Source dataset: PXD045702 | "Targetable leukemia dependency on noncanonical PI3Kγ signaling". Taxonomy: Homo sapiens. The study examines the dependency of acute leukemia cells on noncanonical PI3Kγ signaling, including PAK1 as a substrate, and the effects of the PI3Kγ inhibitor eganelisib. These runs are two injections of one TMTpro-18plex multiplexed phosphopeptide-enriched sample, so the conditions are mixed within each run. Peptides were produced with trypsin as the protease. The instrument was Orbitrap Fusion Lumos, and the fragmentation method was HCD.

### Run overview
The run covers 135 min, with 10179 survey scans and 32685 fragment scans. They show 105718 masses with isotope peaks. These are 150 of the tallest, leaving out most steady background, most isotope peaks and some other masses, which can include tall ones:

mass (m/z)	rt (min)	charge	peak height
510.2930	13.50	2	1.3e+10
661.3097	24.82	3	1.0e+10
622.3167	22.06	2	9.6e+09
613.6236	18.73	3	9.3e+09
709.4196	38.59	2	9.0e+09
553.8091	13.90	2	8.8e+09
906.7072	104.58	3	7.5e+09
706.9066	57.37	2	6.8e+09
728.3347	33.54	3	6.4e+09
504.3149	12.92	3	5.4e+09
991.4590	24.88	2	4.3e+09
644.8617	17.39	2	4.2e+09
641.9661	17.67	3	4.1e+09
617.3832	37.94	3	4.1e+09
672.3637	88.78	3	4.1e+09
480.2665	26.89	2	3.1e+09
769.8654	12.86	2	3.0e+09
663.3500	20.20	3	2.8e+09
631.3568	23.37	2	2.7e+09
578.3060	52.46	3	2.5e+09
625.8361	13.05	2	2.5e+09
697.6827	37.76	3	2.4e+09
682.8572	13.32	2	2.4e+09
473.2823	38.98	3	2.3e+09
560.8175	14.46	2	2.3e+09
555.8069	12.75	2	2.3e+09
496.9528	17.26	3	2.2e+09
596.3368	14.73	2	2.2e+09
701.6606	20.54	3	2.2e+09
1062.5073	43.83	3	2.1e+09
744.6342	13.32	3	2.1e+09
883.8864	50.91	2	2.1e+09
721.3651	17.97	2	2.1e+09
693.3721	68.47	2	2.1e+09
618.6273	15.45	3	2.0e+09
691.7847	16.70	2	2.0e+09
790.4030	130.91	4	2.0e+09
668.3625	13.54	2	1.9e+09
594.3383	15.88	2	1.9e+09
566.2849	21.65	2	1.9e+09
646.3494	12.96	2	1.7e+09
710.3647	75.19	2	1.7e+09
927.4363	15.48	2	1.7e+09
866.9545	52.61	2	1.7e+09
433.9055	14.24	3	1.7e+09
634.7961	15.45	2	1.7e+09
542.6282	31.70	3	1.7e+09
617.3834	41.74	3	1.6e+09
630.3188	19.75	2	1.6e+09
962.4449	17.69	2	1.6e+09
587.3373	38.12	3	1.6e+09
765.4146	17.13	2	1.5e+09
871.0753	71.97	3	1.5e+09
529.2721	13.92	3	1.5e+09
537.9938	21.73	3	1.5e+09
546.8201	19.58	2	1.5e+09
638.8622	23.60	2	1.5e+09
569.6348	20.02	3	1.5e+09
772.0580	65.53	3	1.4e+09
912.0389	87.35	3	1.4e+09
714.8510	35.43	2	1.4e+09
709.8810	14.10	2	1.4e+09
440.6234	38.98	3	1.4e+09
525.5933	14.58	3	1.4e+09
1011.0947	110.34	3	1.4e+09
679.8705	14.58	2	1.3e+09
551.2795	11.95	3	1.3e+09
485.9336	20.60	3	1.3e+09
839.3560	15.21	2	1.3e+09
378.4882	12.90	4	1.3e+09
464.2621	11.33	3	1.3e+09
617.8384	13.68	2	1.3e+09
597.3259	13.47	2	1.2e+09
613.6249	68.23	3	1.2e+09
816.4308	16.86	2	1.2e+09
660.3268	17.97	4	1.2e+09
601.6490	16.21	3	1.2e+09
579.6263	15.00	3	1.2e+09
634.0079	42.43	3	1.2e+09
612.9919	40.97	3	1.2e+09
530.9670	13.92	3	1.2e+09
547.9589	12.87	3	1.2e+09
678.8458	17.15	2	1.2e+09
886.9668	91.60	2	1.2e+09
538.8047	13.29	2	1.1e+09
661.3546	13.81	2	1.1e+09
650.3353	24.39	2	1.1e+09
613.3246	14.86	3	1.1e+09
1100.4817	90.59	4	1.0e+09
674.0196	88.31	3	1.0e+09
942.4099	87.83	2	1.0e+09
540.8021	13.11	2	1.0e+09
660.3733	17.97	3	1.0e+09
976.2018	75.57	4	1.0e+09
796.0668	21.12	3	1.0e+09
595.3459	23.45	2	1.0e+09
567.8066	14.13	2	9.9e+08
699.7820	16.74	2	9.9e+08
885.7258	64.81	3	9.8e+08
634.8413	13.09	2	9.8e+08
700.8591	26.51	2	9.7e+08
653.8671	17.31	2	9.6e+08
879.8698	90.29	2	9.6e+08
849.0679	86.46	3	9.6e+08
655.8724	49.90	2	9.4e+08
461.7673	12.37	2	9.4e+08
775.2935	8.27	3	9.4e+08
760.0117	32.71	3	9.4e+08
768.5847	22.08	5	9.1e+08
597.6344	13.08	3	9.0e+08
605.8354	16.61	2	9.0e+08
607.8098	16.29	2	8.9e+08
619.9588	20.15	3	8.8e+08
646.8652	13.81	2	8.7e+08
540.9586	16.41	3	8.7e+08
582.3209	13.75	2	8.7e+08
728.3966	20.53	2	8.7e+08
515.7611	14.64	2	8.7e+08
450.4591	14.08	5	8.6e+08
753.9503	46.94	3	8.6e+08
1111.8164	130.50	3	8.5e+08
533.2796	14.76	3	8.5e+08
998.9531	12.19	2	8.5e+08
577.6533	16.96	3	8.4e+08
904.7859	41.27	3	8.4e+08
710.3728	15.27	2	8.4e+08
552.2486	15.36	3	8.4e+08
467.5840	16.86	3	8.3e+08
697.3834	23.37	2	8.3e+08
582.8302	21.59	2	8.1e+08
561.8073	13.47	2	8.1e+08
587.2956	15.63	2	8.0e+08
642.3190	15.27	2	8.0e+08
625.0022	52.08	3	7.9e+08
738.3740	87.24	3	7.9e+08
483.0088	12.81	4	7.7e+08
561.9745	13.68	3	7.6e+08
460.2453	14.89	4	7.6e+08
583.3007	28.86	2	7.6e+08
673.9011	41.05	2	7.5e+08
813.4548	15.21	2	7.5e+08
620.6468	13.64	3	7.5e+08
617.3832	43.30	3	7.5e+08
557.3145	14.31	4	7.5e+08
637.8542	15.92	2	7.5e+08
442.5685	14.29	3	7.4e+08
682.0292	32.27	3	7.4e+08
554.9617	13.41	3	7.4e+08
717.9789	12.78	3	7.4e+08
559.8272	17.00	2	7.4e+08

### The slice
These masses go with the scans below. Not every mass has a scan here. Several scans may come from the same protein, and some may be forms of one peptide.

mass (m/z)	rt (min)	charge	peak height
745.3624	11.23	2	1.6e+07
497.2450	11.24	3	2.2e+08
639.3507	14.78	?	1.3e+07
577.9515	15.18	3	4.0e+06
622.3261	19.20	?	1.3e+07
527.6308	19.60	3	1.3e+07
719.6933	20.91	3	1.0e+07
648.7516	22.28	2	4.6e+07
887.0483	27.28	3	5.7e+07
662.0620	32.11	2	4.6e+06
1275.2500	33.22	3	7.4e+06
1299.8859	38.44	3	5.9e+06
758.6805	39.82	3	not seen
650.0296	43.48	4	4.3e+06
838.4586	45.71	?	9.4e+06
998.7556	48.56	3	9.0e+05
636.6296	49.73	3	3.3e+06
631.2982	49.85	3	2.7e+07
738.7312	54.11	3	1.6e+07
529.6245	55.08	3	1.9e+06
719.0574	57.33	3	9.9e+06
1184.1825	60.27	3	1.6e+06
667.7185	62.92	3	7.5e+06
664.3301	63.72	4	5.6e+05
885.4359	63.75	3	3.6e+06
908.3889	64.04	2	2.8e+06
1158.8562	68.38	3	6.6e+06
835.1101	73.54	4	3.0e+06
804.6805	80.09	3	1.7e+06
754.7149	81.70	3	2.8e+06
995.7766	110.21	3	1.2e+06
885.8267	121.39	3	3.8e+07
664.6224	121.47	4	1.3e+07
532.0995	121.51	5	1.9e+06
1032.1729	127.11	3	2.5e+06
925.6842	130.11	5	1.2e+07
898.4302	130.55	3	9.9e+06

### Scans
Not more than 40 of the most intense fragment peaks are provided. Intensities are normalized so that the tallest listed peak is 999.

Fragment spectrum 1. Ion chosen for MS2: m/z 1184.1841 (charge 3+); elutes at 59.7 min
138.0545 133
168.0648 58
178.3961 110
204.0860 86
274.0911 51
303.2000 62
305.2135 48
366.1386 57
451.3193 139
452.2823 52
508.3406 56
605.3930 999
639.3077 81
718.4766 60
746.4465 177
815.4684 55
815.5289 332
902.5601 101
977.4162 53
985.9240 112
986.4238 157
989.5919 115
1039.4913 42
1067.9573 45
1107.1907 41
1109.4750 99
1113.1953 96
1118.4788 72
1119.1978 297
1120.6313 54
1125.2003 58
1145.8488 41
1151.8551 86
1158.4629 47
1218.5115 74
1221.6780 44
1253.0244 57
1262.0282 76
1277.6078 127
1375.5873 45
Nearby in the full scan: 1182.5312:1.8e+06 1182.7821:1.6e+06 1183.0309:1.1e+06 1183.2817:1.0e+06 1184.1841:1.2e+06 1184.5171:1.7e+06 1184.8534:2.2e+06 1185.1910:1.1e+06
Proposed sequence: [+304.2071]-GRLDS[+79.9663]SEMDHS[+79.9663]ENEDYTMSSPLPGK[+304.2071], probability 55% or [+304.2071]-GRLDSS[+79.9663]EMDHS[+79.9663]ENEDYTMSSPLPGK[+304.2071], probability 40%
Protein: Sister chromatid cohesion protein PDS5 homolog B (PDS5B, Q9NTI5)
Fragment assignments, taking the likeliest candidate: 451.32 y1 | 508.34 y2 | 605.39 y3 | 303.20 y3²⁺ | 718.48 y4 | 815.53 y5 | 902.56 y6 | 989.59 y7 | 1120.63 y8 | 1221.68 y9 | 746.45 b4 | 1375.59 b9 | 1039.49 y16-H3PO4²⁺ | 815.47 b5-H3PO4 | 1277.61 b9-H3PO4 | 639.31 b9-H3PO4²⁺ | 305.21 cleaved tag

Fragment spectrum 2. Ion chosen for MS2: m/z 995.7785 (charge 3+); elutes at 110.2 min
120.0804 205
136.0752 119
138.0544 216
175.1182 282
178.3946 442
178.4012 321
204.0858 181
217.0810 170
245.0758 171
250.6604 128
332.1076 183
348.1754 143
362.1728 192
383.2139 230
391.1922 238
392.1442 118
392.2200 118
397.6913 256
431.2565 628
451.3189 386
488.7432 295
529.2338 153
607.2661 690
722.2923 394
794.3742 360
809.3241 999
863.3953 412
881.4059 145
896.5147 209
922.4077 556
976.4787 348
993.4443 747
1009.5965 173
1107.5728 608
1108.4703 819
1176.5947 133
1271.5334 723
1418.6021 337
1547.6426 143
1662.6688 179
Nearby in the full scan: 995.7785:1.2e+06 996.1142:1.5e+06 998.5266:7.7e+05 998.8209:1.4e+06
Proposed sequence: [+304.2071]-GS[+79.9663]PPASILSEDEFYDALSDSESER, probability 99%
Protein: Oxysterol-binding protein-related protein 1 (OSBPL1A, Q9BXW6)
Fragment assignments: 175.12 y1 | 391.19 y3 | 607.27 y5 | 722.29 y6 | 809.32 y7 | 922.41 y8 | 993.44 y9 | 1108.47 y10 | 1271.53 y11 | 1418.60 y12 | 1547.64 y13 | 1662.67 y14 | 529.23 b2 | 794.37 b5 | 881.41 b6 | 1107.57 b8 | 431.26 b2-H3PO4 | 863.40 b6-H2O | 896.51 b7-H3PO4 | 976.48 b7-H2O | 1009.60 b8-H3PO4 | 1176.59 b9-H2O | 217.08 int SE | 245.08 int ED | 332.11 int SED | 392.14 int DEF | 120.08 immonium F | 136.08 immonium Y

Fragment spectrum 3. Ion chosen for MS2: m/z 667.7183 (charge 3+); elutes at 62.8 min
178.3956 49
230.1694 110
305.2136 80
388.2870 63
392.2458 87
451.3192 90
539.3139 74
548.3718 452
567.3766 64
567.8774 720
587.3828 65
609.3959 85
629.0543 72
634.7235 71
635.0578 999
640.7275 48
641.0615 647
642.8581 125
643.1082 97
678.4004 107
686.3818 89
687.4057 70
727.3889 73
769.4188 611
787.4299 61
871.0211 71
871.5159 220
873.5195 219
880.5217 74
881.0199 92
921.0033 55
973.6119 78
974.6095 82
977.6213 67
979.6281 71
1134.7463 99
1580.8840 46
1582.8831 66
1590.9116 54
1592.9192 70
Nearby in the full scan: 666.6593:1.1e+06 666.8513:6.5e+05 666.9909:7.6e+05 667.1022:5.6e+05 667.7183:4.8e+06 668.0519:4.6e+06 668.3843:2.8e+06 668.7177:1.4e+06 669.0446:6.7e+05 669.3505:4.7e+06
Proposed sequence: [+304.2071]-SFFT[+79.9663]PGK[+304.2071]PK[+304.2071], probability 99%
Protein: Sister chromatid cohesion protein PDS5 homolog B (PDS5B, Q9NTI5)
Fragment assignments: 451.32 y1 | 548.37 y2 | 1134.75 y5 | 567.88 y5²⁺ | 392.25 b1 | 539.31 b2 | 686.38 b3 | 727.39 b7²⁺ | 609.40 y6-H3PO4²⁺ | 769.42 b4-H3PO4 | 678.40 b7-H3PO4²⁺ | 635.06 p-H3PO4³⁺ | 587.38 int PGK[+304.2071] | 305.21 cleaved tag

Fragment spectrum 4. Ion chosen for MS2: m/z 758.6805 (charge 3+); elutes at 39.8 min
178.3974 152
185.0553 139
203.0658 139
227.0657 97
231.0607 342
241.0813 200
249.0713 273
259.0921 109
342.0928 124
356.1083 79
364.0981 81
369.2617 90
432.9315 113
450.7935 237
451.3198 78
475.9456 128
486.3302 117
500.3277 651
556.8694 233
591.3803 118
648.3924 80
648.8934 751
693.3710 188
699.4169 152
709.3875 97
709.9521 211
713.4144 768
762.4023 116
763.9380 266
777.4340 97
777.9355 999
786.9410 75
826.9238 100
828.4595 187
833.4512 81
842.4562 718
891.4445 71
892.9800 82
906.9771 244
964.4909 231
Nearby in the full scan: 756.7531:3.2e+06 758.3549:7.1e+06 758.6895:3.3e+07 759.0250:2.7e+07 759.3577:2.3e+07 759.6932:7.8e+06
Proposed sequence: [+304.2071]-K[+304.2071]YVIS[+79.9663]DEEEEDDD, probability 99%
Protein: RNA polymerase-associated protein LEO1 (LEO1, Q8WVC0)
Fragment assignments: 249.07 y2 | 364.10 y3 | 369.26 b1²⁺ | 450.79 b2²⁺ | 500.33 b3²⁺ | 556.87 b4²⁺ | 762.40 b7²⁺ | 826.92 b8²⁺ | 891.44 b9²⁺ | 231.06 y2-H2O | 591.38 b5-H3PO4²⁺ | 648.89 b6-H3PO4²⁺ | 713.41 b7-H3PO4²⁺ | 777.94 b8-H3PO4²⁺ | 842.46 b9-H3PO4²⁺ | 906.98 b10-H3PO4²⁺ | 964.49 b11-H3PO4²⁺ | 241.08 int EE-H2O | 259.09 int EE

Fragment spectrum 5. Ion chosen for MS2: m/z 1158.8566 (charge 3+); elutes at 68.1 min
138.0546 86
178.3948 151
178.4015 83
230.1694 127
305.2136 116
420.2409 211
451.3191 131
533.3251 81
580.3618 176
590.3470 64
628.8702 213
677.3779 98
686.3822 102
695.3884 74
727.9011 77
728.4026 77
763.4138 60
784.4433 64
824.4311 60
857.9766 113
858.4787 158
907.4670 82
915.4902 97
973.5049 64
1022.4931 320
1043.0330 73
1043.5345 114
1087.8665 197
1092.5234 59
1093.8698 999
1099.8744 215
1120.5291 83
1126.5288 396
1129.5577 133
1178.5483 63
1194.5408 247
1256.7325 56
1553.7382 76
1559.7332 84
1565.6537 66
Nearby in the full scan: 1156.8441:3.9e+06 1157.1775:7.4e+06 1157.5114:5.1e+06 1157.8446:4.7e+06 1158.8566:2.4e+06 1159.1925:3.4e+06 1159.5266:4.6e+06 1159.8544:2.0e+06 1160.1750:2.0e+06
Proposed sequence: [+304.2071]-DLGSTEDGDGT[+79.9663]DDFLT[+79.9663]DK[+304.2071]EDEK[+304.2071], probability 99%
Protein: Surfeit locus protein 2 (SURF2, Q15527)
Fragment assignments: 451.32 y1 | 580.36 y2 | 695.39 y3 | 824.43 y4 | 1256.73 y5 | 628.87 y5²⁺ | 686.38 y6²⁺ | 420.24 b1 | 533.33 b2 | 590.35 b3 | 677.38 b4 | 907.47 b6 | 1022.49 b7 | 1194.54 b9 | 727.90 y7-H3PO4²⁺ | 784.44 y8-H3PO4²⁺ | 857.98 y9-H3PO4²⁺ | 915.49 y10-H3PO4²⁺ | 305.21 cleaved tag | 728.40 y7-H3PO4²⁺ 13C | 858.48 y9-H3PO4²⁺ 13C

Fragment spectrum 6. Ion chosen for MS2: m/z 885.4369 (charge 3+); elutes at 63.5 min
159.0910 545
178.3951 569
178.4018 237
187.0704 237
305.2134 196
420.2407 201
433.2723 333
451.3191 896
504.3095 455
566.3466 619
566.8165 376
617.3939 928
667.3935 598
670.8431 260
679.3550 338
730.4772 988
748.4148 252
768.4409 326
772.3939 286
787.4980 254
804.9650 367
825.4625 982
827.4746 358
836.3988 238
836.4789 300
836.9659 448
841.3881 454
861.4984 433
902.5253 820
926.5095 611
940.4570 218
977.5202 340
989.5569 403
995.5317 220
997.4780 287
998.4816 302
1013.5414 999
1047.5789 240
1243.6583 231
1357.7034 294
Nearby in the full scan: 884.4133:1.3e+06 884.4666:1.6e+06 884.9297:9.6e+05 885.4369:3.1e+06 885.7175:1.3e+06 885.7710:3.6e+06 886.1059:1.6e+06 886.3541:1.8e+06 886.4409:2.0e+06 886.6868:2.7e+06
Proposed sequence: [+304.2071]-QALLGDSGS[+79.9663]QNWSTGTTDK[+304.2071], probability 90% or [+304.2071]-QALLGDS[+79.9663]GSQNWSTGTTDK[+304.2071], probability 5%
Protein: Syntaxin-6 (STX6, O43752)
Fragment assignments, taking the likeliest candidate: 451.32 y1 | 566.35 y2 | 667.39 y3 | 768.44 y4 | 825.46 y5 | 926.51 y6 | 1013.54 y7 | 433.27 b1 | 504.31 b2 | 617.39 b3 | 730.48 b4 | 787.50 b5 | 902.53 b6 | 989.56 b7 | 995.53 y7-H2O | 1243.66 b10-H3PO4 | 1357.70 b11-H3PO4 | 159.09 immonium W | 305.21 cleaved tag

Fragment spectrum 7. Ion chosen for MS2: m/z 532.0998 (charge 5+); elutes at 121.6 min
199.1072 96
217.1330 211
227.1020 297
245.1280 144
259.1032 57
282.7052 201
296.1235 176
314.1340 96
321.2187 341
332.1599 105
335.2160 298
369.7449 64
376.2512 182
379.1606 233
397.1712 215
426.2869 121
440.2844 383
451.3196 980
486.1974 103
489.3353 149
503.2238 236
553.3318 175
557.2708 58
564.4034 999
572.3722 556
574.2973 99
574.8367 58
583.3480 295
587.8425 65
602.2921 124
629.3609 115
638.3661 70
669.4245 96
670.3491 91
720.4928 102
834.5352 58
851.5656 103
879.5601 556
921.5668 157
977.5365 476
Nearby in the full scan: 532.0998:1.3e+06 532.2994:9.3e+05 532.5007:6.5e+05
Proposed sequence: [+304.2071]-AIT[+79.9663]PPLPESTVPFSNGVLK[+304.2071] selected as M+1, probability 99%
Protein: A-kinase anchor protein 1, mitochondrial (AKAP1, Q92667)
Fragment assignments: 451.32 y1 | 564.40 y2 | 282.71 y2²⁺ | 720.49 y4 | 834.54 y5 | 921.57 y6 | 583.35 y8²⁺ | 376.25 b1 | 489.34 b2 | 670.35 b3 | 977.54 b6 | 574.84 y8-NH3²⁺ | 572.37 b3-H3PO4 | 669.42 b4-H3PO4 | 879.56 b6-H3PO4 | 199.11 int PE-CO | 217.13 int PF-CO | 227.10 int PE | 245.13 int PF | 259.10 int SNG | 296.12 int PES-H2O | 314.13 int PES | 332.16 int PFS | 503.22 int PFSNG | 602.29 int PFSNGV

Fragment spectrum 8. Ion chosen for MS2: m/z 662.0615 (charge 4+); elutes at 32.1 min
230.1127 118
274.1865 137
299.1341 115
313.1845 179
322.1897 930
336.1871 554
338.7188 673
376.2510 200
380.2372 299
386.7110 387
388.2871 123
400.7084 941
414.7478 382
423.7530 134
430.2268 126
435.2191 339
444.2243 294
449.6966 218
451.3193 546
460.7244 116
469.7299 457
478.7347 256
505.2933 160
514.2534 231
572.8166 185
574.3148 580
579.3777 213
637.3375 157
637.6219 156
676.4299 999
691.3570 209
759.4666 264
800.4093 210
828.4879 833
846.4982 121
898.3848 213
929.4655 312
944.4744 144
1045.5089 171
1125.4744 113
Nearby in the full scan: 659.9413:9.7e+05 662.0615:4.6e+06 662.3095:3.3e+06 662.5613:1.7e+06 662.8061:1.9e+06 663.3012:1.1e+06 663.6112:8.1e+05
Proposed sequence: [+304.2071]-AES[+79.9663]PESSAIESTQST[+79.9663]PQK[+304.2071], probability 98%
Protein: Sister chromatid cohesion protein PDS5 homolog B (PDS5B, Q9NTI5)
Fragment assignments: 451.32 y1 | 579.38 y2 | 676.43 y3 | 338.72 y3²⁺ | 944.47 y5 | 376.25 b1 | 505.29 b2 | 898.38 b5 | 759.47 y4-H3PO4 | 380.24 y4-H3PO4²⁺ | 846.50 y5-H3PO4 | 423.75 y5-H3PO4²⁺ | 574.31 b3-H3PO4 | 800.41 b5-H3PO4 | 1045.51 b8-H3PO4 | 1125.47 b8-H2O

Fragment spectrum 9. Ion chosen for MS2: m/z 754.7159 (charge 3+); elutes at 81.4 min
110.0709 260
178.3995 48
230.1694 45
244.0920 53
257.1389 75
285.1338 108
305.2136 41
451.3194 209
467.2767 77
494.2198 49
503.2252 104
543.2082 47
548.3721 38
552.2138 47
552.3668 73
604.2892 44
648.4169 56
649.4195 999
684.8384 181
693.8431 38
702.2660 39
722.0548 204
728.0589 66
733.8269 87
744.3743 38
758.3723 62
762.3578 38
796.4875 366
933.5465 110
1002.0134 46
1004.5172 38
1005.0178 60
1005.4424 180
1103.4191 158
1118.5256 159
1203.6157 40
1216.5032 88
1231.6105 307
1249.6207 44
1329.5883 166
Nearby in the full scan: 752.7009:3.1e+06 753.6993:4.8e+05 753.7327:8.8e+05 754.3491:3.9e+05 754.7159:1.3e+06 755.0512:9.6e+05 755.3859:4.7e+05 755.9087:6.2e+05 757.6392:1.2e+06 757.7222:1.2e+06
Proposed sequence: [+304.2071]-S[+79.9663]DDGTQDLLHFPTK[+304.2071], probability 99%
Protein: PR domain zinc finger protein 10 (PRDM10, Q9NQV6)
Fragment assignments: 451.32 y1 | 552.37 y2 | 649.42 y3 | 796.49 y4 | 933.55 y5 | 467.28 y5²⁺ | 702.27 b3 | 1103.42 b7 | 1216.50 b8 | 1329.59 b9 | 733.83 b10²⁺ | 604.29 b3-H3PO4 | 762.36 b5-H3PO4 | 1005.44 b7-H3PO4 | 1118.53 b8-H3PO4 | 1231.61 b9-H3PO4 | 684.84 b10-H3PO4²⁺ | 758.37 b11-H3PO4²⁺ | 722.05 p-H3PO4³⁺ | 244.09 int QD | 257.14 int HF-CO | 285.13 int HF | 110.07 immonium H | 305.21 cleaved tag

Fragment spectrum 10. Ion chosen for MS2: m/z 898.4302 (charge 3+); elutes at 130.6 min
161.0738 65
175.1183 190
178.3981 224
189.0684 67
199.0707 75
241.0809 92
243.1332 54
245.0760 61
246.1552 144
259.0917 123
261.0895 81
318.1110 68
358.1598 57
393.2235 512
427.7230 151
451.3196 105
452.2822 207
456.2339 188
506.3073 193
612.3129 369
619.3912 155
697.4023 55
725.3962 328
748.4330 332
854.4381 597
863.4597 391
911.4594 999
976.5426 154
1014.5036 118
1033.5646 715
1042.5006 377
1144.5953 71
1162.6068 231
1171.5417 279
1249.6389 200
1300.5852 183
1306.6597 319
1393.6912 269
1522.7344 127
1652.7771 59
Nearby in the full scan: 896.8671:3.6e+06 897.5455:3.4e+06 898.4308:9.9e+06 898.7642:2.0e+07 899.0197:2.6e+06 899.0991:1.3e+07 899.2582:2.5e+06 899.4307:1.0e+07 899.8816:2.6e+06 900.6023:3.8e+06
Proposed sequence: [+304.2071]-FC[+57.0215]LEGMEESGSEGLDELIFAR, probability 99%
Protein: Cytosolic non-specific dipeptidase (CNDP2, Q96KP4)
Fragment assignments: 175.12 y1 | 246.16 y2 | 393.22 y3 | 506.31 y4 | 619.39 y5 | 748.43 y6 | 863.46 y7 | 976.54 y8 | 1033.56 y9 | 1162.61 y10 | 1249.64 y11 | 1306.66 y12 | 1393.69 y13 | 1522.73 y14 | 452.28 b1 | 612.31 b2 | 725.40 b3 | 854.44 b4 | 911.46 b5 | 1042.50 b6 | 1171.54 b7 | 1300.59 b8 | 1144.60 y10-H2O | 697.40 a3 | 1014.50 a6 | 161.07 int GM-CO | 189.07 int GM | 241.08 int EE-H2O | 243.13 int LE | 245.08 int DE | 259.09 int EE | 261.09 int ME | 318.11 int EGM | 358.16 int LDE

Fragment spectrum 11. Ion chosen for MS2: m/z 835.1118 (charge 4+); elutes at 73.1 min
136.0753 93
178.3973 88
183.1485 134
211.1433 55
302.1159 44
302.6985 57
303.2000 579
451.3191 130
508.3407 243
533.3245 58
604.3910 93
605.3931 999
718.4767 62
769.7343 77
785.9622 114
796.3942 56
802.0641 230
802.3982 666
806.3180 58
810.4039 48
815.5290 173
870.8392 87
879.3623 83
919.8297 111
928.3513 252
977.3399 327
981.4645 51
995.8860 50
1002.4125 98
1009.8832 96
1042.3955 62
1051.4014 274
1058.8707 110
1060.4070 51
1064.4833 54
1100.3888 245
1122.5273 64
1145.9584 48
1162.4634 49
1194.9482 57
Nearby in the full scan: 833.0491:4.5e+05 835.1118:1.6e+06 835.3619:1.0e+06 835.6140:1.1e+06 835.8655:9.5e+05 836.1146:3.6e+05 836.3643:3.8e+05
Proposed sequence: [+304.2071]-LDS[+79.9663]SEMDHS[+79.9663]ENEDYTMSSPLPGK[+304.2071], probability 50% or [+304.2071]-LDSS[+79.9663]EMDHS[+79.9663]ENEDYTMSSPLPGK[+304.2071], probability 50%
Protein: Sister chromatid cohesion protein PDS5 homolog B (PDS5B, Q9NTI5)
Fragment assignments, taking the likeliest candidate: 451.32 y1 | 508.34 y2 | 605.39 y3 | 303.20 y3²⁺ | 718.48 y4 | 815.53 y5 | 533.32 b2 | 1162.46 b7 | 919.83 b12²⁺ | 977.34 b13²⁺ | 1058.87 b14²⁺ | 1064.48 b7-H3PO4 | 806.32 b11-H3PO4²⁺ | 870.84 b12-H3PO4²⁺ | 928.35 b13-H3PO4²⁺ | 1009.88 b14-H3PO4²⁺ | 1060.41 b15-H3PO4²⁺ | 1100.39 b15-H2O²⁺ | 183.15 int PL-CO | 211.14 int PL | 136.08 immonium Y

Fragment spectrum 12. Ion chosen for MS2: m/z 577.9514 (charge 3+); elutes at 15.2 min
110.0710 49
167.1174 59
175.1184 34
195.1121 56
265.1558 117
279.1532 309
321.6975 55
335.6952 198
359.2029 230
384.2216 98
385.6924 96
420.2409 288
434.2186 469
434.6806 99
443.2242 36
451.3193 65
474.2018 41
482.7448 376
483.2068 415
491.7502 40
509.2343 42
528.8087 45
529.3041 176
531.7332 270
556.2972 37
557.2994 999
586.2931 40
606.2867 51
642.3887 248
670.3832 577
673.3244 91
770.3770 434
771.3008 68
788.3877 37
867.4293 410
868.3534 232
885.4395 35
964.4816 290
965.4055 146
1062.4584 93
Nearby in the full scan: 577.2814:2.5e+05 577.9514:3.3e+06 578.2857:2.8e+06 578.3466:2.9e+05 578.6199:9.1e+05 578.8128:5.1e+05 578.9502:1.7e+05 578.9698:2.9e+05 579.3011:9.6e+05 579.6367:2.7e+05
Proposed sequence: [+304.2071]-DHLPPPSSAS[+79.9663]PSR, probability 85% or [+304.2071]-DHLPPPSS[+79.9663]ASPSR, probability 10%
Protein: UV-stimulated scaffold protein A (UVSSA, Q2YD98)
Fragment assignments, taking the likeliest candidate: 175.12 y1 | 359.20 y3 | 771.30 y7 | 868.35 y8 | 434.68 y8²⁺ | 965.41 y9 | 483.21 y9²⁺ | 1062.46 y10 | 531.73 y10²⁺ | 420.24 b1 | 557.30 b2 | 279.15 b2²⁺ | 670.38 b3 | 335.70 b3²⁺ | 384.22 b4²⁺ | 586.29 y6-H3PO4 | 673.32 y7-H3PO4 | 770.38 y8-H3PO4 | 385.69 y8-H3PO4²⁺ | 867.43 y9-H3PO4 | 434.22 y9-H3PO4²⁺ | 474.20 y9-H2O²⁺ | 964.48 y10-H3PO4 | 482.74 y10-H3PO4²⁺ | 529.30 a2 | 642.39 a3 | 167.12 int PP-CO | 195.11 int PP | 110.07 immonium H

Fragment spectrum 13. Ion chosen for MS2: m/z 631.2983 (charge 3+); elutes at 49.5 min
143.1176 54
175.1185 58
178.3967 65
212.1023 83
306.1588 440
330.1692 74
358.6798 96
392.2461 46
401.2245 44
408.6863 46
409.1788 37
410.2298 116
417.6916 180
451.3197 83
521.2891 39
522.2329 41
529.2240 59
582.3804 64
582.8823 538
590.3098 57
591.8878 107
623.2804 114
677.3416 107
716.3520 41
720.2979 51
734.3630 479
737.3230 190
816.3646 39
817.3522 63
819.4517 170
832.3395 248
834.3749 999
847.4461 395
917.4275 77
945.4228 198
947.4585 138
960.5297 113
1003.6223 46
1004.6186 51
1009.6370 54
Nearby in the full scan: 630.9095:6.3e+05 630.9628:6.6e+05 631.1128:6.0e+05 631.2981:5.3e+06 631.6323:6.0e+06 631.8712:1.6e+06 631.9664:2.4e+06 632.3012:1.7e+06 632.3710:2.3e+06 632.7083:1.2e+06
Proposed sequence: [+304.2071]-SES[+79.9663]SGILPNTTDMR, probability 75% or [+304.2071]-SESS[+79.9663]GILPNTTDMR, probability 20%
Protein: A-kinase anchor protein 1, mitochondrial (AKAP1, Q92667)
Fragment assignments, taking the likeliest candidate: 175.12 y1 | 306.16 y2 | 522.23 y4 | 623.28 y5 | 737.32 y6 | 834.37 y7 | 417.69 y7²⁺ | 947.46 y8 | 392.25 b1 | 521.29 b2 | 832.34 b5 | 945.42 b6 | 720.30 y6-NH3 | 816.36 y7-H2O | 817.35 y7-NH3 | 408.69 y7-H2O²⁺ | 409.18 y7-NH3²⁺ | 590.31 b3-H3PO4 | 677.34 b4-H3PO4 | 734.36 b5-H3PO4 | 847.45 b6-H3PO4 | 960.53 b7-H3PO4 | 917.43 a6 | 212.10 int PN | 529.22 int PNTTD

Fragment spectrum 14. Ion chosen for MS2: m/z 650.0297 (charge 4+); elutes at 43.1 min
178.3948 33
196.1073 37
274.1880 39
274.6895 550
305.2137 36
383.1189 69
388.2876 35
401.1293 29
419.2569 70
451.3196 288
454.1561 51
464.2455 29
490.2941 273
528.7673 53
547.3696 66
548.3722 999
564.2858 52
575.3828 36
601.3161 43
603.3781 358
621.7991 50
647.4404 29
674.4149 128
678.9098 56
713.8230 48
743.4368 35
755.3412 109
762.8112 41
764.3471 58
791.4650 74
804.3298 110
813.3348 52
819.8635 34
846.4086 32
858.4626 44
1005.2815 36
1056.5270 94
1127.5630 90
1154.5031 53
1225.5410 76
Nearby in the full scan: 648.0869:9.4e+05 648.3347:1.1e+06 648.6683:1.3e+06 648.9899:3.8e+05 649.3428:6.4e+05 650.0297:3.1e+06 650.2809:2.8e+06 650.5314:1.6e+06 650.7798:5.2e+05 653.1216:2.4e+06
Proposed sequence: [+304.2071]-NAIAS[+79.9663]DS[+79.9663]EADS[+79.9663]DTEVPK[+304.2071], probability 65% or [+304.2071]-NAIAS[+79.9663]DS[+79.9663]EADSDT[+79.9663]EVPK[+304.2071], probability 30%
Protein: RNA polymerase-associated protein LEO1 (LEO1, Q8WVC0)
Fragment assignments, taking the likeliest candidate: 451.32 y1 | 548.37 y2 | 274.69 y2²⁺ | 647.44 y3 | 419.26 b1 | 490.29 b2 | 603.38 b3 | 674.41 b4 | 743.44 b5-H3PO4 | 858.46 b6-H3PO4 | 1154.50 b8-H3PO4 | 1225.54 b9-H3PO4 | 575.38 a3 | 305.21 cleaved tag

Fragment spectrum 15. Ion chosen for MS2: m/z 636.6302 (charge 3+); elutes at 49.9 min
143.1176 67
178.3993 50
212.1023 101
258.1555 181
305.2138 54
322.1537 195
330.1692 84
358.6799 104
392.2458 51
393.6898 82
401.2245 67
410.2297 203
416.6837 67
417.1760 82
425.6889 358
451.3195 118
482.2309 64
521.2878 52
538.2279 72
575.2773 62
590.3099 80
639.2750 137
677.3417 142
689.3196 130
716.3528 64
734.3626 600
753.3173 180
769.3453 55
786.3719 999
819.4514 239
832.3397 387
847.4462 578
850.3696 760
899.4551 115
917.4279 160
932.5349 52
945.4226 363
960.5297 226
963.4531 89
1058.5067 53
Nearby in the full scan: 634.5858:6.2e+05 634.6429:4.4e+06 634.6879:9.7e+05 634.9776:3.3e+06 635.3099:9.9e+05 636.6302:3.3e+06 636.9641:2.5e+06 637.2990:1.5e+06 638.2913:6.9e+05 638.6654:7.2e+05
Proposed sequence: [+304.2071]-SES[+79.9663]SGILPNTTDM[+15.9949]R, probability 80% or [+304.2071]-SESS[+79.9663]GILPNTTDM[+15.9949]R, probability 20%
Protein: A-kinase anchor protein 1, mitochondrial (AKAP1, Q92667)
Fragment assignments, taking the likeliest candidate: 322.15 y2 | 538.23 y4 | 639.28 y5 | 753.32 y6 | 850.37 y7 | 425.69 y7²⁺ | 963.45 y8 | 482.23 y8²⁺ | 392.25 b1 | 521.29 b2 | 832.34 b5 | 945.42 b6 | 1058.51 b7 | 258.16 y2-CH4SO | 575.28 y5-CH4SO | 689.32 y6-CH4SO | 786.37 y7-CH4SO | 393.69 y7-CH4SO²⁺ | 416.68 y7-H2O²⁺ | 417.18 y7-NH3²⁺ | 899.46 y8-CH4SO | 590.31 b3-H3PO4 | 677.34 b4-H3PO4 | 734.36 b5-H3PO4 | 847.45 b6-H3PO4 | 960.53 b7-H3PO4 | 917.43 a6 | 212.10 int PN | 305.21 cleaved tag

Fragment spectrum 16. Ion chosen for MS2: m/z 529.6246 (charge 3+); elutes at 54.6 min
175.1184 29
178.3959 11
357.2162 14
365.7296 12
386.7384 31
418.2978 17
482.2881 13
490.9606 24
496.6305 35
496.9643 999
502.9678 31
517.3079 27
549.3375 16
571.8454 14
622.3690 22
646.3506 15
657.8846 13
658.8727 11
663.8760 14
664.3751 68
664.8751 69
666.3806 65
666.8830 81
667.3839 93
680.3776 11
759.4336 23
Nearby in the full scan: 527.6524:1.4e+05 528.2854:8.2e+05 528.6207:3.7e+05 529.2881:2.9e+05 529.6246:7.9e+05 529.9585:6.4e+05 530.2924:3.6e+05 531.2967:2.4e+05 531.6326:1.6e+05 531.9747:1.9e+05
Proposed sequence: [+304.2071]-S[+79.9663]LSRLEAVTAR, probability 55% or [+304.2071]-SLS[+79.9663]RLEAVTAR, probability 45%
Protein: Oxysterol-binding protein-related protein 1 (OSBPL1A, Q9BXW6)
Fragment assignments, taking the likeliest candidate: 175.12 y1 | 517.31 y5 | 646.35 y6 | 759.43 y7 | 365.73 b4-H3PO4²⁺ | 571.85 b8-H3PO4²⁺ | 622.37 b9-H3PO4²⁺ | 657.88 b10-H3PO4²⁺ | 496.96 p-H3PO4³⁺

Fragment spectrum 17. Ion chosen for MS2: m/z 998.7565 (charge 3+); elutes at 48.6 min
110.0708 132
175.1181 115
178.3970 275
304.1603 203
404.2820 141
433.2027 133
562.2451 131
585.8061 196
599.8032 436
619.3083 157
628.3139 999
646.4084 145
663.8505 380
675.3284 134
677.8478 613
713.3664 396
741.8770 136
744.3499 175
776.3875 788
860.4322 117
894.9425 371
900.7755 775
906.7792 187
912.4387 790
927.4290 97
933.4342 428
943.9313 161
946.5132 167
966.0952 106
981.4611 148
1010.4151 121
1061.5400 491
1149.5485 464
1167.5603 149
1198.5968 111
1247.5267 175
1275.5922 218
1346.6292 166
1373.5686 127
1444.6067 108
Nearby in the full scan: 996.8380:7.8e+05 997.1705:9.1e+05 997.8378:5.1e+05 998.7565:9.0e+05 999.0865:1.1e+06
Proposed sequence: [+304.2071]-VLENGEDHGVAGS[+79.9663]PAS[+79.9663]PAS[+79.9663]IEEER, probability 99%
Protein: Bromodomain and PHD finger-containing protein 3 (BRPF3, Q9ULD4)
Fragment assignments: 175.12 y1 | 304.16 y2 | 433.20 y3 | 562.25 y4 | 675.33 y5 | 1010.42 y8 | 404.28 b1 | 646.41 b3 | 946.51 b6 | 1061.54 b7 | 1198.60 b8 | 599.80 b8²⁺ | 628.31 b9²⁺ | 677.85 b10²⁺ | 713.37 b11²⁺ | 741.88 b12²⁺ | 744.35 y6-H3PO4 | 912.44 y8-H3PO4 | 1247.53 y11-H3PO4 | 619.31 b9-H2O²⁺ | 776.39 b13-H3PO4²⁺ | 860.43 b15-H3PO4²⁺ | 943.93 b16-H3PO4²⁺ | 966.10 p-H3PO4³⁺ | 110.07 immonium H

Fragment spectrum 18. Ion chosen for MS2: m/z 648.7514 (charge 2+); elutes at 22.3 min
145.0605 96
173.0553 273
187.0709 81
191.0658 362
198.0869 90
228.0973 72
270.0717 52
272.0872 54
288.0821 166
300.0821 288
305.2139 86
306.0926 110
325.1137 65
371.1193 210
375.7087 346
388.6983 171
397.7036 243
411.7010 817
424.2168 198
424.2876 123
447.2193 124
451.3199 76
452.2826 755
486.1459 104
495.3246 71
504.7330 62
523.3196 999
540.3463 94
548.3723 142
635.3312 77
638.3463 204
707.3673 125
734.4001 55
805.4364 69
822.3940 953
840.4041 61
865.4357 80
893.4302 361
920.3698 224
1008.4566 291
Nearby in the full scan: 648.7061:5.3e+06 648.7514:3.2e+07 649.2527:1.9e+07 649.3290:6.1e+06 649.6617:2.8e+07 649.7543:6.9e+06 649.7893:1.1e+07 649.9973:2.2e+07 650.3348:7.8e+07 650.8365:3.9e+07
Proposed sequence: [+304.2071]-FADS[+79.9663]DADGD, probability 99%
Protein: Semaphorin-4D (SEMA4D, Q92854)
Fragment assignments: 191.07 y2 | 306.09 y3 | 452.28 b1 | 523.32 b2 | 638.35 b3 | 920.37 b5 | 173.06 y2-H2O | 288.08 y3-H2O | 707.37 b4-H3PO4 | 822.39 b5-H3PO4 | 893.43 b6-H3PO4 | 1008.46 b7-H3PO4 | 424.29 a1 | 495.32 a2 | 187.07 int AD | 305.21 cleaved tag

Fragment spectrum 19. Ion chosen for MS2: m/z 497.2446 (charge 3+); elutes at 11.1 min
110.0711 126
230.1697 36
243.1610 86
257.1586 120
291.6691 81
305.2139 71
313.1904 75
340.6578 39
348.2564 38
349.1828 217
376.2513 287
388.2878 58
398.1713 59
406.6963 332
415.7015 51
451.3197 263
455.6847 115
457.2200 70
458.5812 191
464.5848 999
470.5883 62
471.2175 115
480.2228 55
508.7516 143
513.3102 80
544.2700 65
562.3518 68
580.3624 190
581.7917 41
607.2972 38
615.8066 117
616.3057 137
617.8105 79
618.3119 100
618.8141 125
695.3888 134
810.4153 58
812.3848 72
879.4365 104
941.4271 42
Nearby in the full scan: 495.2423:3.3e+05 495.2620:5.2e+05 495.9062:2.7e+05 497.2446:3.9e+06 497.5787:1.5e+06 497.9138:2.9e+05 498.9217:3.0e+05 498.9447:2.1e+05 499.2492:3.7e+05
Proposed sequence: [+304.2071]-AHS[+79.9663]DDEK[+304.2071], probability 99%
Protein: RNA polymerase-associated protein LEO1 (LEO1, Q8WVC0)
Fragment assignments: 451.32 y1 | 580.36 y2 | 695.39 y3 | 810.42 y4 | 376.25 b1 | 513.31 b2 | 257.16 b2²⁺ | 340.66 b3²⁺ | 398.17 b4²⁺ | 455.68 b5²⁺ | 562.35 y2-H2O | 879.44 y5-H3PO4 | 508.75 y6-H3PO4²⁺ | 291.67 b3-H3PO4²⁺ | 349.18 b4-H3PO4²⁺ | 812.38 b5-H3PO4 | 406.70 b5-H3PO4²⁺ | 941.43 b6-H3PO4 | 471.22 b6-H3PO4²⁺ | 348.26 a1 | 464.58 p-H3PO4³⁺ | 110.07 immonium H | 305.21 cleaved tag

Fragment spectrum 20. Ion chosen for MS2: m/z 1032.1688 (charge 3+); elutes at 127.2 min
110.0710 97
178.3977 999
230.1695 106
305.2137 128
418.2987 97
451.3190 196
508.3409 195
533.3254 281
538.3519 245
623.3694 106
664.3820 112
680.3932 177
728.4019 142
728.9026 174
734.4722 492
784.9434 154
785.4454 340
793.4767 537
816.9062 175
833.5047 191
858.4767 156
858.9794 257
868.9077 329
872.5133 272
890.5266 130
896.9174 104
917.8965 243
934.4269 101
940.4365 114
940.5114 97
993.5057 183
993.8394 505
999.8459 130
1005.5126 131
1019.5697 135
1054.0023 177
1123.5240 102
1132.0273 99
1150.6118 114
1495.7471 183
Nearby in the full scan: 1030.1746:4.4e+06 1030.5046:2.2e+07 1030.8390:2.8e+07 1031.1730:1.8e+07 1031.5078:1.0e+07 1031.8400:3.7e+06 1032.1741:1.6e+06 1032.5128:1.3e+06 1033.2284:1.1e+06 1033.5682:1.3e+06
Proposed sequence: [+304.2071]-LDFLPEMMVDHC[+57.0215]SLNSS[+79.9663]PVSK[+304.2071], probability 90% or [+304.2071]-LDFLPEMMVDHC[+57.0215]SLNS[+79.9663]SPVSK[+304.2071], probability 10%
Protein: Isoform 4 of CUGBP Elav-like family member 1 (CELF1, Q92879-4)
Fragment assignments, taking the likeliest candidate: 451.32 y1 | 538.35 y2 | 734.47 y4 | 418.30 b1 | 533.33 b2 | 680.39 b3 | 793.48 b4 | 890.53 b5 | 1019.57 b6 | 1150.61 b7 | 1495.75 b10 | 816.91 b11²⁺ | 896.92 b12²⁺ | 940.44 b13²⁺ | 1054.00 b15²⁺ | 872.51 b5-H2O | 1132.03 b17-H3PO4²⁺ | 110.07 immonium H | 305.21 cleaved tag

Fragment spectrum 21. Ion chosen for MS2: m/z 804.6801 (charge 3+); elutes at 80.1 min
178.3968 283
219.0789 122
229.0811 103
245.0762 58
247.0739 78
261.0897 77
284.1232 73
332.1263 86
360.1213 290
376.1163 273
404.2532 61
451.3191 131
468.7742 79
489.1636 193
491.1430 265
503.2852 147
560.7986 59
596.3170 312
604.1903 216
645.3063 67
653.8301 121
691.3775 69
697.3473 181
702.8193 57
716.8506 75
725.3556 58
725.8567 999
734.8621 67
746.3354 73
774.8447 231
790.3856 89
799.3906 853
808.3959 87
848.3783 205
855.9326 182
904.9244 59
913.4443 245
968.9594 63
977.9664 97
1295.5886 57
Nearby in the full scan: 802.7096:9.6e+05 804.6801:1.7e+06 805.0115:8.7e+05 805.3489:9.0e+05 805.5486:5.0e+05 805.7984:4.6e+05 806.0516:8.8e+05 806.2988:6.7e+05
Proposed sequence: [+42.0106]-ADMEDLFGSDADS[+79.9663]EAERK[+304.2071], probability 99%
Protein: RNA polymerase-associated protein LEO1 (LEO1, Q8WVC0)
Fragment assignments: 451.32 y1 | 404.25 y4²⁺ | 468.77 y5²⁺ | 645.31 y8²⁺ | 702.82 y9²⁺ | 746.34 y10²⁺ | 774.84 y11²⁺ | 848.38 y12²⁺ | 904.92 y13²⁺ | 229.08 b2 | 360.12 b3 | 489.16 b4 | 604.19 b5 | 503.29 y6-H3PO4²⁺ | 560.80 y7-H3PO4²⁺ | 596.32 y8-H3PO4²⁺ | 653.83 y9-H3PO4²⁺ | 697.35 y10-H3PO4²⁺ | 725.86 y11-H3PO4²⁺ | 799.39 y12-H3PO4²⁺ | 855.93 y13-H3PO4²⁺ | 913.44 y14-H3PO4²⁺ | 977.97 y15-H3PO4²⁺ | 332.13 a3 | 219.08 int DM-CO | 245.08 int ED | 247.07 int DM | 261.09 int ME | 376.12 int DME | 491.14 int DMED

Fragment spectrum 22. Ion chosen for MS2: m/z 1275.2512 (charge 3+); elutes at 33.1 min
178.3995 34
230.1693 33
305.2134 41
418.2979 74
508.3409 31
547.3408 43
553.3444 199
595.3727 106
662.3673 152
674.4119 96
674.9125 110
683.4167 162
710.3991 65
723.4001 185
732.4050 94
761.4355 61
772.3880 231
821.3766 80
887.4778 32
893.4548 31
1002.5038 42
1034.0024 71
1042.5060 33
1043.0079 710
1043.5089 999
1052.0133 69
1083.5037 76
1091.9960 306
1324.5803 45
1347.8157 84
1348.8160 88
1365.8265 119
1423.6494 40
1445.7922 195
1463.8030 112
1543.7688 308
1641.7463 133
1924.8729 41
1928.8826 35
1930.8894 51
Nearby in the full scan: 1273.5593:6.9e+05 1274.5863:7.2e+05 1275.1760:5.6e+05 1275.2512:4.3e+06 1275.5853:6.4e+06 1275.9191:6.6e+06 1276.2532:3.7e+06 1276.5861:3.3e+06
Proposed sequence: no peptide assigned

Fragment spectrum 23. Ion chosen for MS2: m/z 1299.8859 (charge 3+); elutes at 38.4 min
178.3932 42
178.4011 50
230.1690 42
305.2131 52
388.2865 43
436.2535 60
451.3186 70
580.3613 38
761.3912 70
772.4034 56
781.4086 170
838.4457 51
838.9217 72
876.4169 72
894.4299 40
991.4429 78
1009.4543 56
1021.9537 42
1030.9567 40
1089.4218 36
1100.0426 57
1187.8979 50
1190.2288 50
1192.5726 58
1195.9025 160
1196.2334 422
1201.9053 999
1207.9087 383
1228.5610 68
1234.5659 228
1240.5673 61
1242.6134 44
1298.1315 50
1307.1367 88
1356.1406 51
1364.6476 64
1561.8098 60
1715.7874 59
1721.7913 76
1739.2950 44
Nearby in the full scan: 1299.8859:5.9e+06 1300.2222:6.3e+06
Proposed sequence: [+304.2071]-MQNT[+79.9663]DDEERPQLS[+79.9663]DDERQQLS[+79.9663]EEEK[+304.2071], probability 50%
Protein: RNA polymerase-associated protein LEO1 (LEO1, Q8WVC0), if the peptide is right
Fragment assignments: 451.32 y1 | 580.36 y2 | 838.45 y4 | 436.25 b1 | 1089.42 b6 | 1561.81 y10-H3PO4 | 781.41 y10-H3PO4²⁺ | 838.92 y11-H3PO4²⁺ | 761.39 b4-H3PO4 | 876.42 b5-H3PO4 | 991.44 b6-H3PO4 | 305.21 cleaved tag

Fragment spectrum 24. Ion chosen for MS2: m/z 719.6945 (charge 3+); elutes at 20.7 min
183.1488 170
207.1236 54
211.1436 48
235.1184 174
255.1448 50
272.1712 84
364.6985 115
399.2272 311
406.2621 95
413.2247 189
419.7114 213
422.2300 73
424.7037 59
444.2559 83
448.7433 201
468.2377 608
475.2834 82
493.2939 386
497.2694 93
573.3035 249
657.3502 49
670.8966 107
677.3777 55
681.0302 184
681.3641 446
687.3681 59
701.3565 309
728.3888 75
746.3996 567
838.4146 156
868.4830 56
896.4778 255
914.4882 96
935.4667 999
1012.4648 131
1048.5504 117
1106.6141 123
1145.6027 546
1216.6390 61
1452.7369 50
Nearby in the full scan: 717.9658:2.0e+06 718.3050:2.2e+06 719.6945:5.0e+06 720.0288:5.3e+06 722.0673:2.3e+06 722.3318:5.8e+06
Proposed sequence: [+304.2071]-TSPSS[+79.9663]PAPLPHQEATPR, probability 98%
Protein: Anion exchange protein 2 (SLC4A2, P04920)
Fragment assignments: 272.17 y2 | 444.26 y4 | 573.30 y5 | 701.36 y6 | 838.41 y7 | 419.71 y7²⁺ | 935.47 y8 | 468.24 y8²⁺ | 1048.55 y9 | 1145.60 y10 | 1216.64 y11 | 657.35 y12²⁺ | 406.26 b1 | 493.29 b2 | 677.38 b4 | 1012.46 b7 | 255.14 y2-NH3 | 475.28 b2-H2O | 746.40 b5-H3PO4 | 914.49 b7-H3PO4 | 183.15 int PL-CO | 207.12 int PH-CO | 211.14 int PL | 235.12 int PH

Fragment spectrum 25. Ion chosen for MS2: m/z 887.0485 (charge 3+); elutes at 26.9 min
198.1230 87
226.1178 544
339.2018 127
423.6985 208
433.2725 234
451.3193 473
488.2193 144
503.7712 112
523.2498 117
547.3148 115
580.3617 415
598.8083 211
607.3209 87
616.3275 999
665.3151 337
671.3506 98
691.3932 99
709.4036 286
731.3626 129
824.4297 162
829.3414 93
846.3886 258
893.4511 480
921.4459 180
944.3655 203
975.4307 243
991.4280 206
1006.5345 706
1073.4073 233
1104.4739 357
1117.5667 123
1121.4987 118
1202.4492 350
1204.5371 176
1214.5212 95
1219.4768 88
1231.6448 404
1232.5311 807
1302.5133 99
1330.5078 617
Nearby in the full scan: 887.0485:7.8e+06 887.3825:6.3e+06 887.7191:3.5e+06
Proposed sequence: [+304.2071]-QNS[+79.9663]DDEEQPQLS[+79.9663]DEEK[+304.2071], probability 99%
Protein: RNA polymerase-associated protein LEO1 (LEO1, Q8WVC0)
Fragment assignments: 451.32 y1 | 580.36 y2 | 709.40 y3 | 824.43 y4 | 991.43 y5 | 665.32 y8²⁺ | 433.27 b1 | 547.31 b2 | 829.34 b4 | 944.37 b5 | 1073.41 b6 | 1202.45 b7 | 1330.51 b8 | 691.39 y3-H2O | 893.45 y5-H3PO4 | 1006.53 y6-H3PO4 | 503.77 y6-H3PO4²⁺ | 1231.64 y8-H3PO4 | 731.36 b4-H3PO4 | 846.39 b5-H3PO4 | 975.43 b6-H3PO4 | 1104.47 b7-H3PO4 | 1232.53 b8-H3PO4 | 1302.51 a8 | 198.12 int QP-CO | 226.12 int QP | 339.20 int PQL

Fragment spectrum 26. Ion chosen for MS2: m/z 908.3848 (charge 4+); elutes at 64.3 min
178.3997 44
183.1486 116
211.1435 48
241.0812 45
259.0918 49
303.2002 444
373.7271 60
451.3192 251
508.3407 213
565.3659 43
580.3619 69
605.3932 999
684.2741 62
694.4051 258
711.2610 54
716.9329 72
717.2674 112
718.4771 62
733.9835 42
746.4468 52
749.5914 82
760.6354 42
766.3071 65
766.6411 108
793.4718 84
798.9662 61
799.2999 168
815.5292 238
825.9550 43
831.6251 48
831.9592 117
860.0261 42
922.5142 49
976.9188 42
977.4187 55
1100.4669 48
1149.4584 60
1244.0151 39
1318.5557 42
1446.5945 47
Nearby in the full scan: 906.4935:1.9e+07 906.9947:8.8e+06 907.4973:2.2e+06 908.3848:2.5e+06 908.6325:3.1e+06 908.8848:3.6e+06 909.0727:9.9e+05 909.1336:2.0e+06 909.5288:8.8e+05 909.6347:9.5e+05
Proposed sequence: [+304.2071]-GRLDSSEMDHS[+79.9663]ENEDYTMS[+79.9663]S[+79.9663]PLPGK[+304.2071], probability 10% or [+304.2071]-GRLDSS[+79.9663]EMDHS[+79.9663]ENEDYTMSS[+79.9663]PLPGK[+304.2071], probability 10% or [+304.2071]-GRLDS[+79.9663]S[+79.9663]EMDHSENEDYTMSS[+79.9663]PLPGK[+304.2071], probability 5% or [+304.2071]-GRLDS[+79.9663]SEMDHS[+79.9663]ENEDYTMSS[+79.9663]PLPGK[+304.2071], probability 5%
Protein: Sister chromatid cohesion protein PDS5 homolog B (PDS5B, Q9NTI5), if the peptide is right
Fragment assignments, taking the likeliest candidate: 451.32 y1 | 508.34 y2 | 605.39 y3 | 303.20 y3²⁺ | 718.48 y4 | 815.53 y5 | 746.45 b4 | 373.73 b4²⁺ | 183.15 int PL-CO | 211.14 int PL

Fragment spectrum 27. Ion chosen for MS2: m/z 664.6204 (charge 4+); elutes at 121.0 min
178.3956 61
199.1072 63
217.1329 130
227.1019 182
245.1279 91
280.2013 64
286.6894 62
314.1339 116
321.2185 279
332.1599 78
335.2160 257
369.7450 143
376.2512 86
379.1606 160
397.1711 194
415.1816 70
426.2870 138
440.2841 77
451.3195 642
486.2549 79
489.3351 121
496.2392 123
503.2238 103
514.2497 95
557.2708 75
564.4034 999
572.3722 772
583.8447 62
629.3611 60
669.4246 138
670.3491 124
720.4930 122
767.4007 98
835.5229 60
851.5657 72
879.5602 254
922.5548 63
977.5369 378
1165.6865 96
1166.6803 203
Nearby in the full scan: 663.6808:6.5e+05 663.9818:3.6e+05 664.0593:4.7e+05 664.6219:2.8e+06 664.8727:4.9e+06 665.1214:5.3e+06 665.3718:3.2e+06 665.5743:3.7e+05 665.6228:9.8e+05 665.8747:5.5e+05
Proposed sequence: [+304.2071]-AIT[+79.9663]PPLPESTVPFSNGVLK[+304.2071], probability 99%
Protein: A-kinase anchor protein 1, mitochondrial (AKAP1, Q92667)
Fragment assignments: 451.32 y1 | 564.40 y2 | 720.49 y4 | 1165.69 y8 | 376.25 b1 | 489.34 b2 | 670.35 b3 | 767.40 b4 | 977.54 b6 | 572.37 b3-H3PO4 | 669.42 b4-H3PO4 | 879.56 b6-H3PO4 | 199.11 int PE-CO | 217.13 int PF-CO | 227.10 int PE | 245.13 int PF | 314.13 int PES | 332.16 int PFS | 415.18 int PEST | 503.22 int PFSNG | 514.25 int PESTV

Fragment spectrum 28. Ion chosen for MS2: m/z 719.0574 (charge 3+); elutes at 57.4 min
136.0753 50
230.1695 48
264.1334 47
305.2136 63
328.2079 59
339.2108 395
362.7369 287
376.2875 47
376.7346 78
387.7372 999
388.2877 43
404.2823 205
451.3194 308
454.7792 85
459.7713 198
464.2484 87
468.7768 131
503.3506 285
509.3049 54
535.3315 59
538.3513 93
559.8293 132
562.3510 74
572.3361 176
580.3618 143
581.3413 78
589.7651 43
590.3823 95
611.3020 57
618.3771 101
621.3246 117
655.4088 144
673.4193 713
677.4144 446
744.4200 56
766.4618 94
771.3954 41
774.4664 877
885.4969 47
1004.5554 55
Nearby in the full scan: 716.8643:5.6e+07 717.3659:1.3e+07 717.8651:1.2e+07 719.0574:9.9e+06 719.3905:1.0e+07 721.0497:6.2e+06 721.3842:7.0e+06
Proposed sequence: [+304.2071]-VVST[+79.9663]PPSVTEPPEK[+304.2071], probability 95%
Protein: A-kinase anchor protein 1, mitochondrial (AKAP1, Q92667)
Fragment assignments: 451.32 y1 | 580.36 y2 | 677.41 y3 | 339.21 y3²⁺ | 774.47 y4 | 387.74 y4²⁺ | 1004.56 y6 | 404.28 b1 | 503.35 b2 | 590.38 b3 | 771.40 b4 | 562.35 y2-H2O | 885.50 y5-H2O | 673.42 b4-H3PO4 | 376.29 a1 | 611.30 int PPSVTE | 305.21 cleaved tag

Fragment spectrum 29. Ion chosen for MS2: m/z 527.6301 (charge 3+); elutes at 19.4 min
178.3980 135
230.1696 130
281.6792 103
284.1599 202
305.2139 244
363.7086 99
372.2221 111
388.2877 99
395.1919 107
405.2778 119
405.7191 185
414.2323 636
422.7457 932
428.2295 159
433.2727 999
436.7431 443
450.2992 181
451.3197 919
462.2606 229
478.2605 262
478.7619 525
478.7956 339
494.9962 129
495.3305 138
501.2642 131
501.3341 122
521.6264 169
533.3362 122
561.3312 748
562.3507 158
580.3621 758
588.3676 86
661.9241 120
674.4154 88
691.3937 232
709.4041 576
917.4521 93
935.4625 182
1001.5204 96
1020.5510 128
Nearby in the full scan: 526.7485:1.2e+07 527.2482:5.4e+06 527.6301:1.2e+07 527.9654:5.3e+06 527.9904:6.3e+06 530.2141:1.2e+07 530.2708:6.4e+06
Proposed sequence: [+304.2071]-QQLS[-18.0106]EEEK[+304.2071], probability 90%
Protein: RNA polymerase-associated protein LEO1 (LEO1, Q8WVC0)
Fragment assignments: 451.32 y1 | 580.36 y2 | 709.40 y3 | 1020.55 y6 | 433.27 b1 | 561.33 b2 | 674.42 b3 | 1001.52 b6 | 562.35 y2-H2O | 281.68 y2-H2O²⁺ | 691.39 y3-H2O | 405.28 a1 | 533.34 a2 | 521.63 p-H2O³⁺ | 305.21 cleaved tag

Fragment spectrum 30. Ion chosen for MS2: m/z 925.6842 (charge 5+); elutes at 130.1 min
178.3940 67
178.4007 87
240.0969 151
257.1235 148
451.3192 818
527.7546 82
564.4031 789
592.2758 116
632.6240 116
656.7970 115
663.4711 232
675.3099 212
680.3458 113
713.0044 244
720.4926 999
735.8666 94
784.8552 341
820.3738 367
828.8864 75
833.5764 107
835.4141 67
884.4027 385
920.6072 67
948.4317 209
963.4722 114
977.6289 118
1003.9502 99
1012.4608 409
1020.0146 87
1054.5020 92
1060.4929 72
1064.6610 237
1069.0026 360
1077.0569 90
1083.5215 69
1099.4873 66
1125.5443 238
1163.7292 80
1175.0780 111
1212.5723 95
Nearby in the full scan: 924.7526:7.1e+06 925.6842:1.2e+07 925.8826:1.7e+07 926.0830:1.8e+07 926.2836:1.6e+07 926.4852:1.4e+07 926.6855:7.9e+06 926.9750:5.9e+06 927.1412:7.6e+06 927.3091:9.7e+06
Proposed sequence: [+304.2071]-ANS[+79.9663]HFIEEQQAQQQLIVEQQDEQLELVSGSIGVLK[+304.2071], probability 99%
Protein: Syntaxin-6 (STX6, O43752)
Fragment assignments: 451.32 y1 | 564.40 y2 | 663.47 y3 | 720.49 y4 | 833.58 y5 | 920.61 y6 | 977.63 y7 | 1064.66 y8 | 1163.73 y9 | 1054.50 b6 | 527.75 b6²⁺ | 592.28 b7²⁺ | 656.80 b8²⁺ | 784.86 b10²⁺ | 820.37 b11²⁺ | 884.40 b12²⁺ | 948.43 b13²⁺ | 1012.46 b14²⁺ | 1069.00 b15²⁺ | 1125.54 b16²⁺ | 1175.08 b17²⁺ | 735.87 b10-H3PO4²⁺ | 835.41 b12-H3PO4²⁺ | 963.47 b14-H3PO4²⁺ | 1003.95 b14-NH3²⁺ | 1020.01 b15-H3PO4²⁺ | 1060.49 b15-NH3²⁺ | 257.12 int QQ

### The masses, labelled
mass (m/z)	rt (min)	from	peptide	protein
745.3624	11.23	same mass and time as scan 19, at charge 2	[+304.2071]-AHS[+79.9663]DDEK[+304.2071]	LEO1
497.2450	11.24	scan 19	[+304.2071]-AHS[+79.9663]DDEK[+304.2071]	LEO1
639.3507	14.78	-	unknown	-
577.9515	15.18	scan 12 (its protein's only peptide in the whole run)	[+304.2071]-DHLPPPSSAS[+79.9663]PSR (site uncertain)	UVSSA (rests on one peptide)
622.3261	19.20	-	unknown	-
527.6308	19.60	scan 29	[+304.2071]-QQLS[-18.0106]EEEK[+304.2071]	LEO1
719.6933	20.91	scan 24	[+304.2071]-TSPSS[+79.9663]PAPLPHQEATPR	SLC4A2
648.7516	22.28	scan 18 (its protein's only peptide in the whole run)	[+304.2071]-FADS[+79.9663]DADGD	SEMA4D (rests on one peptide)
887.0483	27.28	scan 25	[+304.2071]-QNS[+79.9663]DDEEQPQLS[+79.9663]DEEK[+304.2071]	LEO1
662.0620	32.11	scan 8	[+304.2071]-AES[+79.9663]PESSAIESTQST[+79.9663]PQK[+304.2071]	PDS5B
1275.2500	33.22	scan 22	unknown	-
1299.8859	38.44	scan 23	[+304.2071]-MQNT[+79.9663]DDEERPQLS[+79.9663]DDERQQLS[+79.9663]EEEK[+304.2071] (only a guess)	LEO1, if the peptide is right
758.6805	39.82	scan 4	[+304.2071]-K[+304.2071]YVIS[+79.9663]DEEEEDDD	LEO1
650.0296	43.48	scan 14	[+304.2071]-NAIAS[+79.9663]DS[+79.9663]EADS[+79.9663]DTEVPK[+304.2071] (site uncertain)	LEO1
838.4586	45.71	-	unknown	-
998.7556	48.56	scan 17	[+304.2071]-VLENGEDHGVAGS[+79.9663]PAS[+79.9663]PAS[+79.9663]IEEER	BRPF3
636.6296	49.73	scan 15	[+304.2071]-SES[+79.9663]SGILPNTTDM[+15.9949]R (site uncertain)	AKAP1
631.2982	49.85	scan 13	[+304.2071]-SES[+79.9663]SGILPNTTDMR (site uncertain)	AKAP1
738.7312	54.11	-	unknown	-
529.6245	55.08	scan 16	[+304.2071]-S[+79.9663]LSRLEAVTAR (site uncertain)	OSBPL1A
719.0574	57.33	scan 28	[+304.2071]-VVST[+79.9663]PPSVTEPPEK[+304.2071]	AKAP1
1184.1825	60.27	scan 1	[+304.2071]-GRLDS[+79.9663]SEMDHS[+79.9663]ENEDYTMSSPLPGK[+304.2071] (site uncertain)	PDS5B
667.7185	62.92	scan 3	[+304.2071]-SFFT[+79.9663]PGK[+304.2071]PK[+304.2071]	PDS5B
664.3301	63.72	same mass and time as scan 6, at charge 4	[+304.2071]-QALLGDSGS[+79.9663]QNWSTGTTDK[+304.2071] (site uncertain)	STX6
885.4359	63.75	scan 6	[+304.2071]-QALLGDSGS[+79.9663]QNWSTGTTDK[+304.2071] (site uncertain)	STX6
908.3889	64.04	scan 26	[+304.2071]-GRLDSSEMDHS[+79.9663]ENEDYTMS[+79.9663]S[+79.9663]PLPGK[+304.2071] (only a guess)	PDS5B, if the peptide is right
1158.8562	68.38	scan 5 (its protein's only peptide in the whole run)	[+304.2071]-DLGSTEDGDGT[+79.9663]DDFLT[+79.9663]DK[+304.2071]EDEK[+304.2071]	SURF2 (rests on one peptide)
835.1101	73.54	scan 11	[+304.2071]-LDS[+79.9663]SEMDHS[+79.9663]ENEDYTMSSPLPGK[+304.2071] (site uncertain)	PDS5B
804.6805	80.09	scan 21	[+42.0106]-ADMEDLFGSDADS[+79.9663]EAERK[+304.2071]	LEO1
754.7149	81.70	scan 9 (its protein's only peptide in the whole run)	[+304.2071]-S[+79.9663]DDGTQDLLHFPTK[+304.2071]	PRDM10 (rests on one peptide)
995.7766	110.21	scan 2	[+304.2071]-GS[+79.9663]PPASILSEDEFYDALSDSESER	OSBPL1A
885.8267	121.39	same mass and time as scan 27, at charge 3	[+304.2071]-AIT[+79.9663]PPLPESTVPFSNGVLK[+304.2071]	AKAP1
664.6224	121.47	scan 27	[+304.2071]-AIT[+79.9663]PPLPESTVPFSNGVLK[+304.2071]	AKAP1
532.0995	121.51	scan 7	[+304.2071]-AIT[+79.9663]PPLPESTVPFSNGVLK[+304.2071] selected as M+1	AKAP1
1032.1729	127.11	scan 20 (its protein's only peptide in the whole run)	[+304.2071]-LDFLPEMMVDHC[+57.0215]SLNSS[+79.9663]PVSK[+304.2071] (site uncertain)	CELF1 (rests on one peptide)
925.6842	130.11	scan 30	[+304.2071]-ANS[+79.9663]HFIEEQQAQQQLIVEQQDEQLELVSGSIGVLK[+304.2071]	STX6
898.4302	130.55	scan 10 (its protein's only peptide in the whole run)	[+304.2071]-FC[+57.0215]LEGMEESGSEGLDELIFAR	CNDP2 (rests on one peptide)

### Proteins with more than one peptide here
- Scans 1, 3, 8 and 11: 4 peptides of Sister chromatid cohesion protein PDS5 homolog B (PDS5B, Q9NTI5). These scans cover residues 1118-1126, 1172-1196 and 1356-1373 of its 1447 residues. Scan 26 may belong here too.
- Scans 2 and 16: 2 peptides of Oxysterol-binding protein-related protein 1 (OSBPL1A, Q9BXW6). These scans cover residues 464-498 of its 950 residues.
- Scans 4, 14, 19, 21, 25 and 29: 6 peptides of RNA polymerase-associated protein LEO1 (LEO1, Q8WVC0). These scans cover residues 2-19, 138-144, 202-209, 227-242, 290-306 and 654-666 of its 666 residues. Scan 23 may belong here too.
- Scans 6 and 30: 2 peptides of Syntaxin-6 (STX6, O43752). These scans cover residues 121-139 and 150-184 of its 255 residues.
- Scans 7, 13, 15, 27 and 28: 3 peptides of A-kinase anchor protein 1, mitochondrial (AKAP1, Q92667). These scans cover residues 67-80, 105-118 and 531-549 of its 903 residues.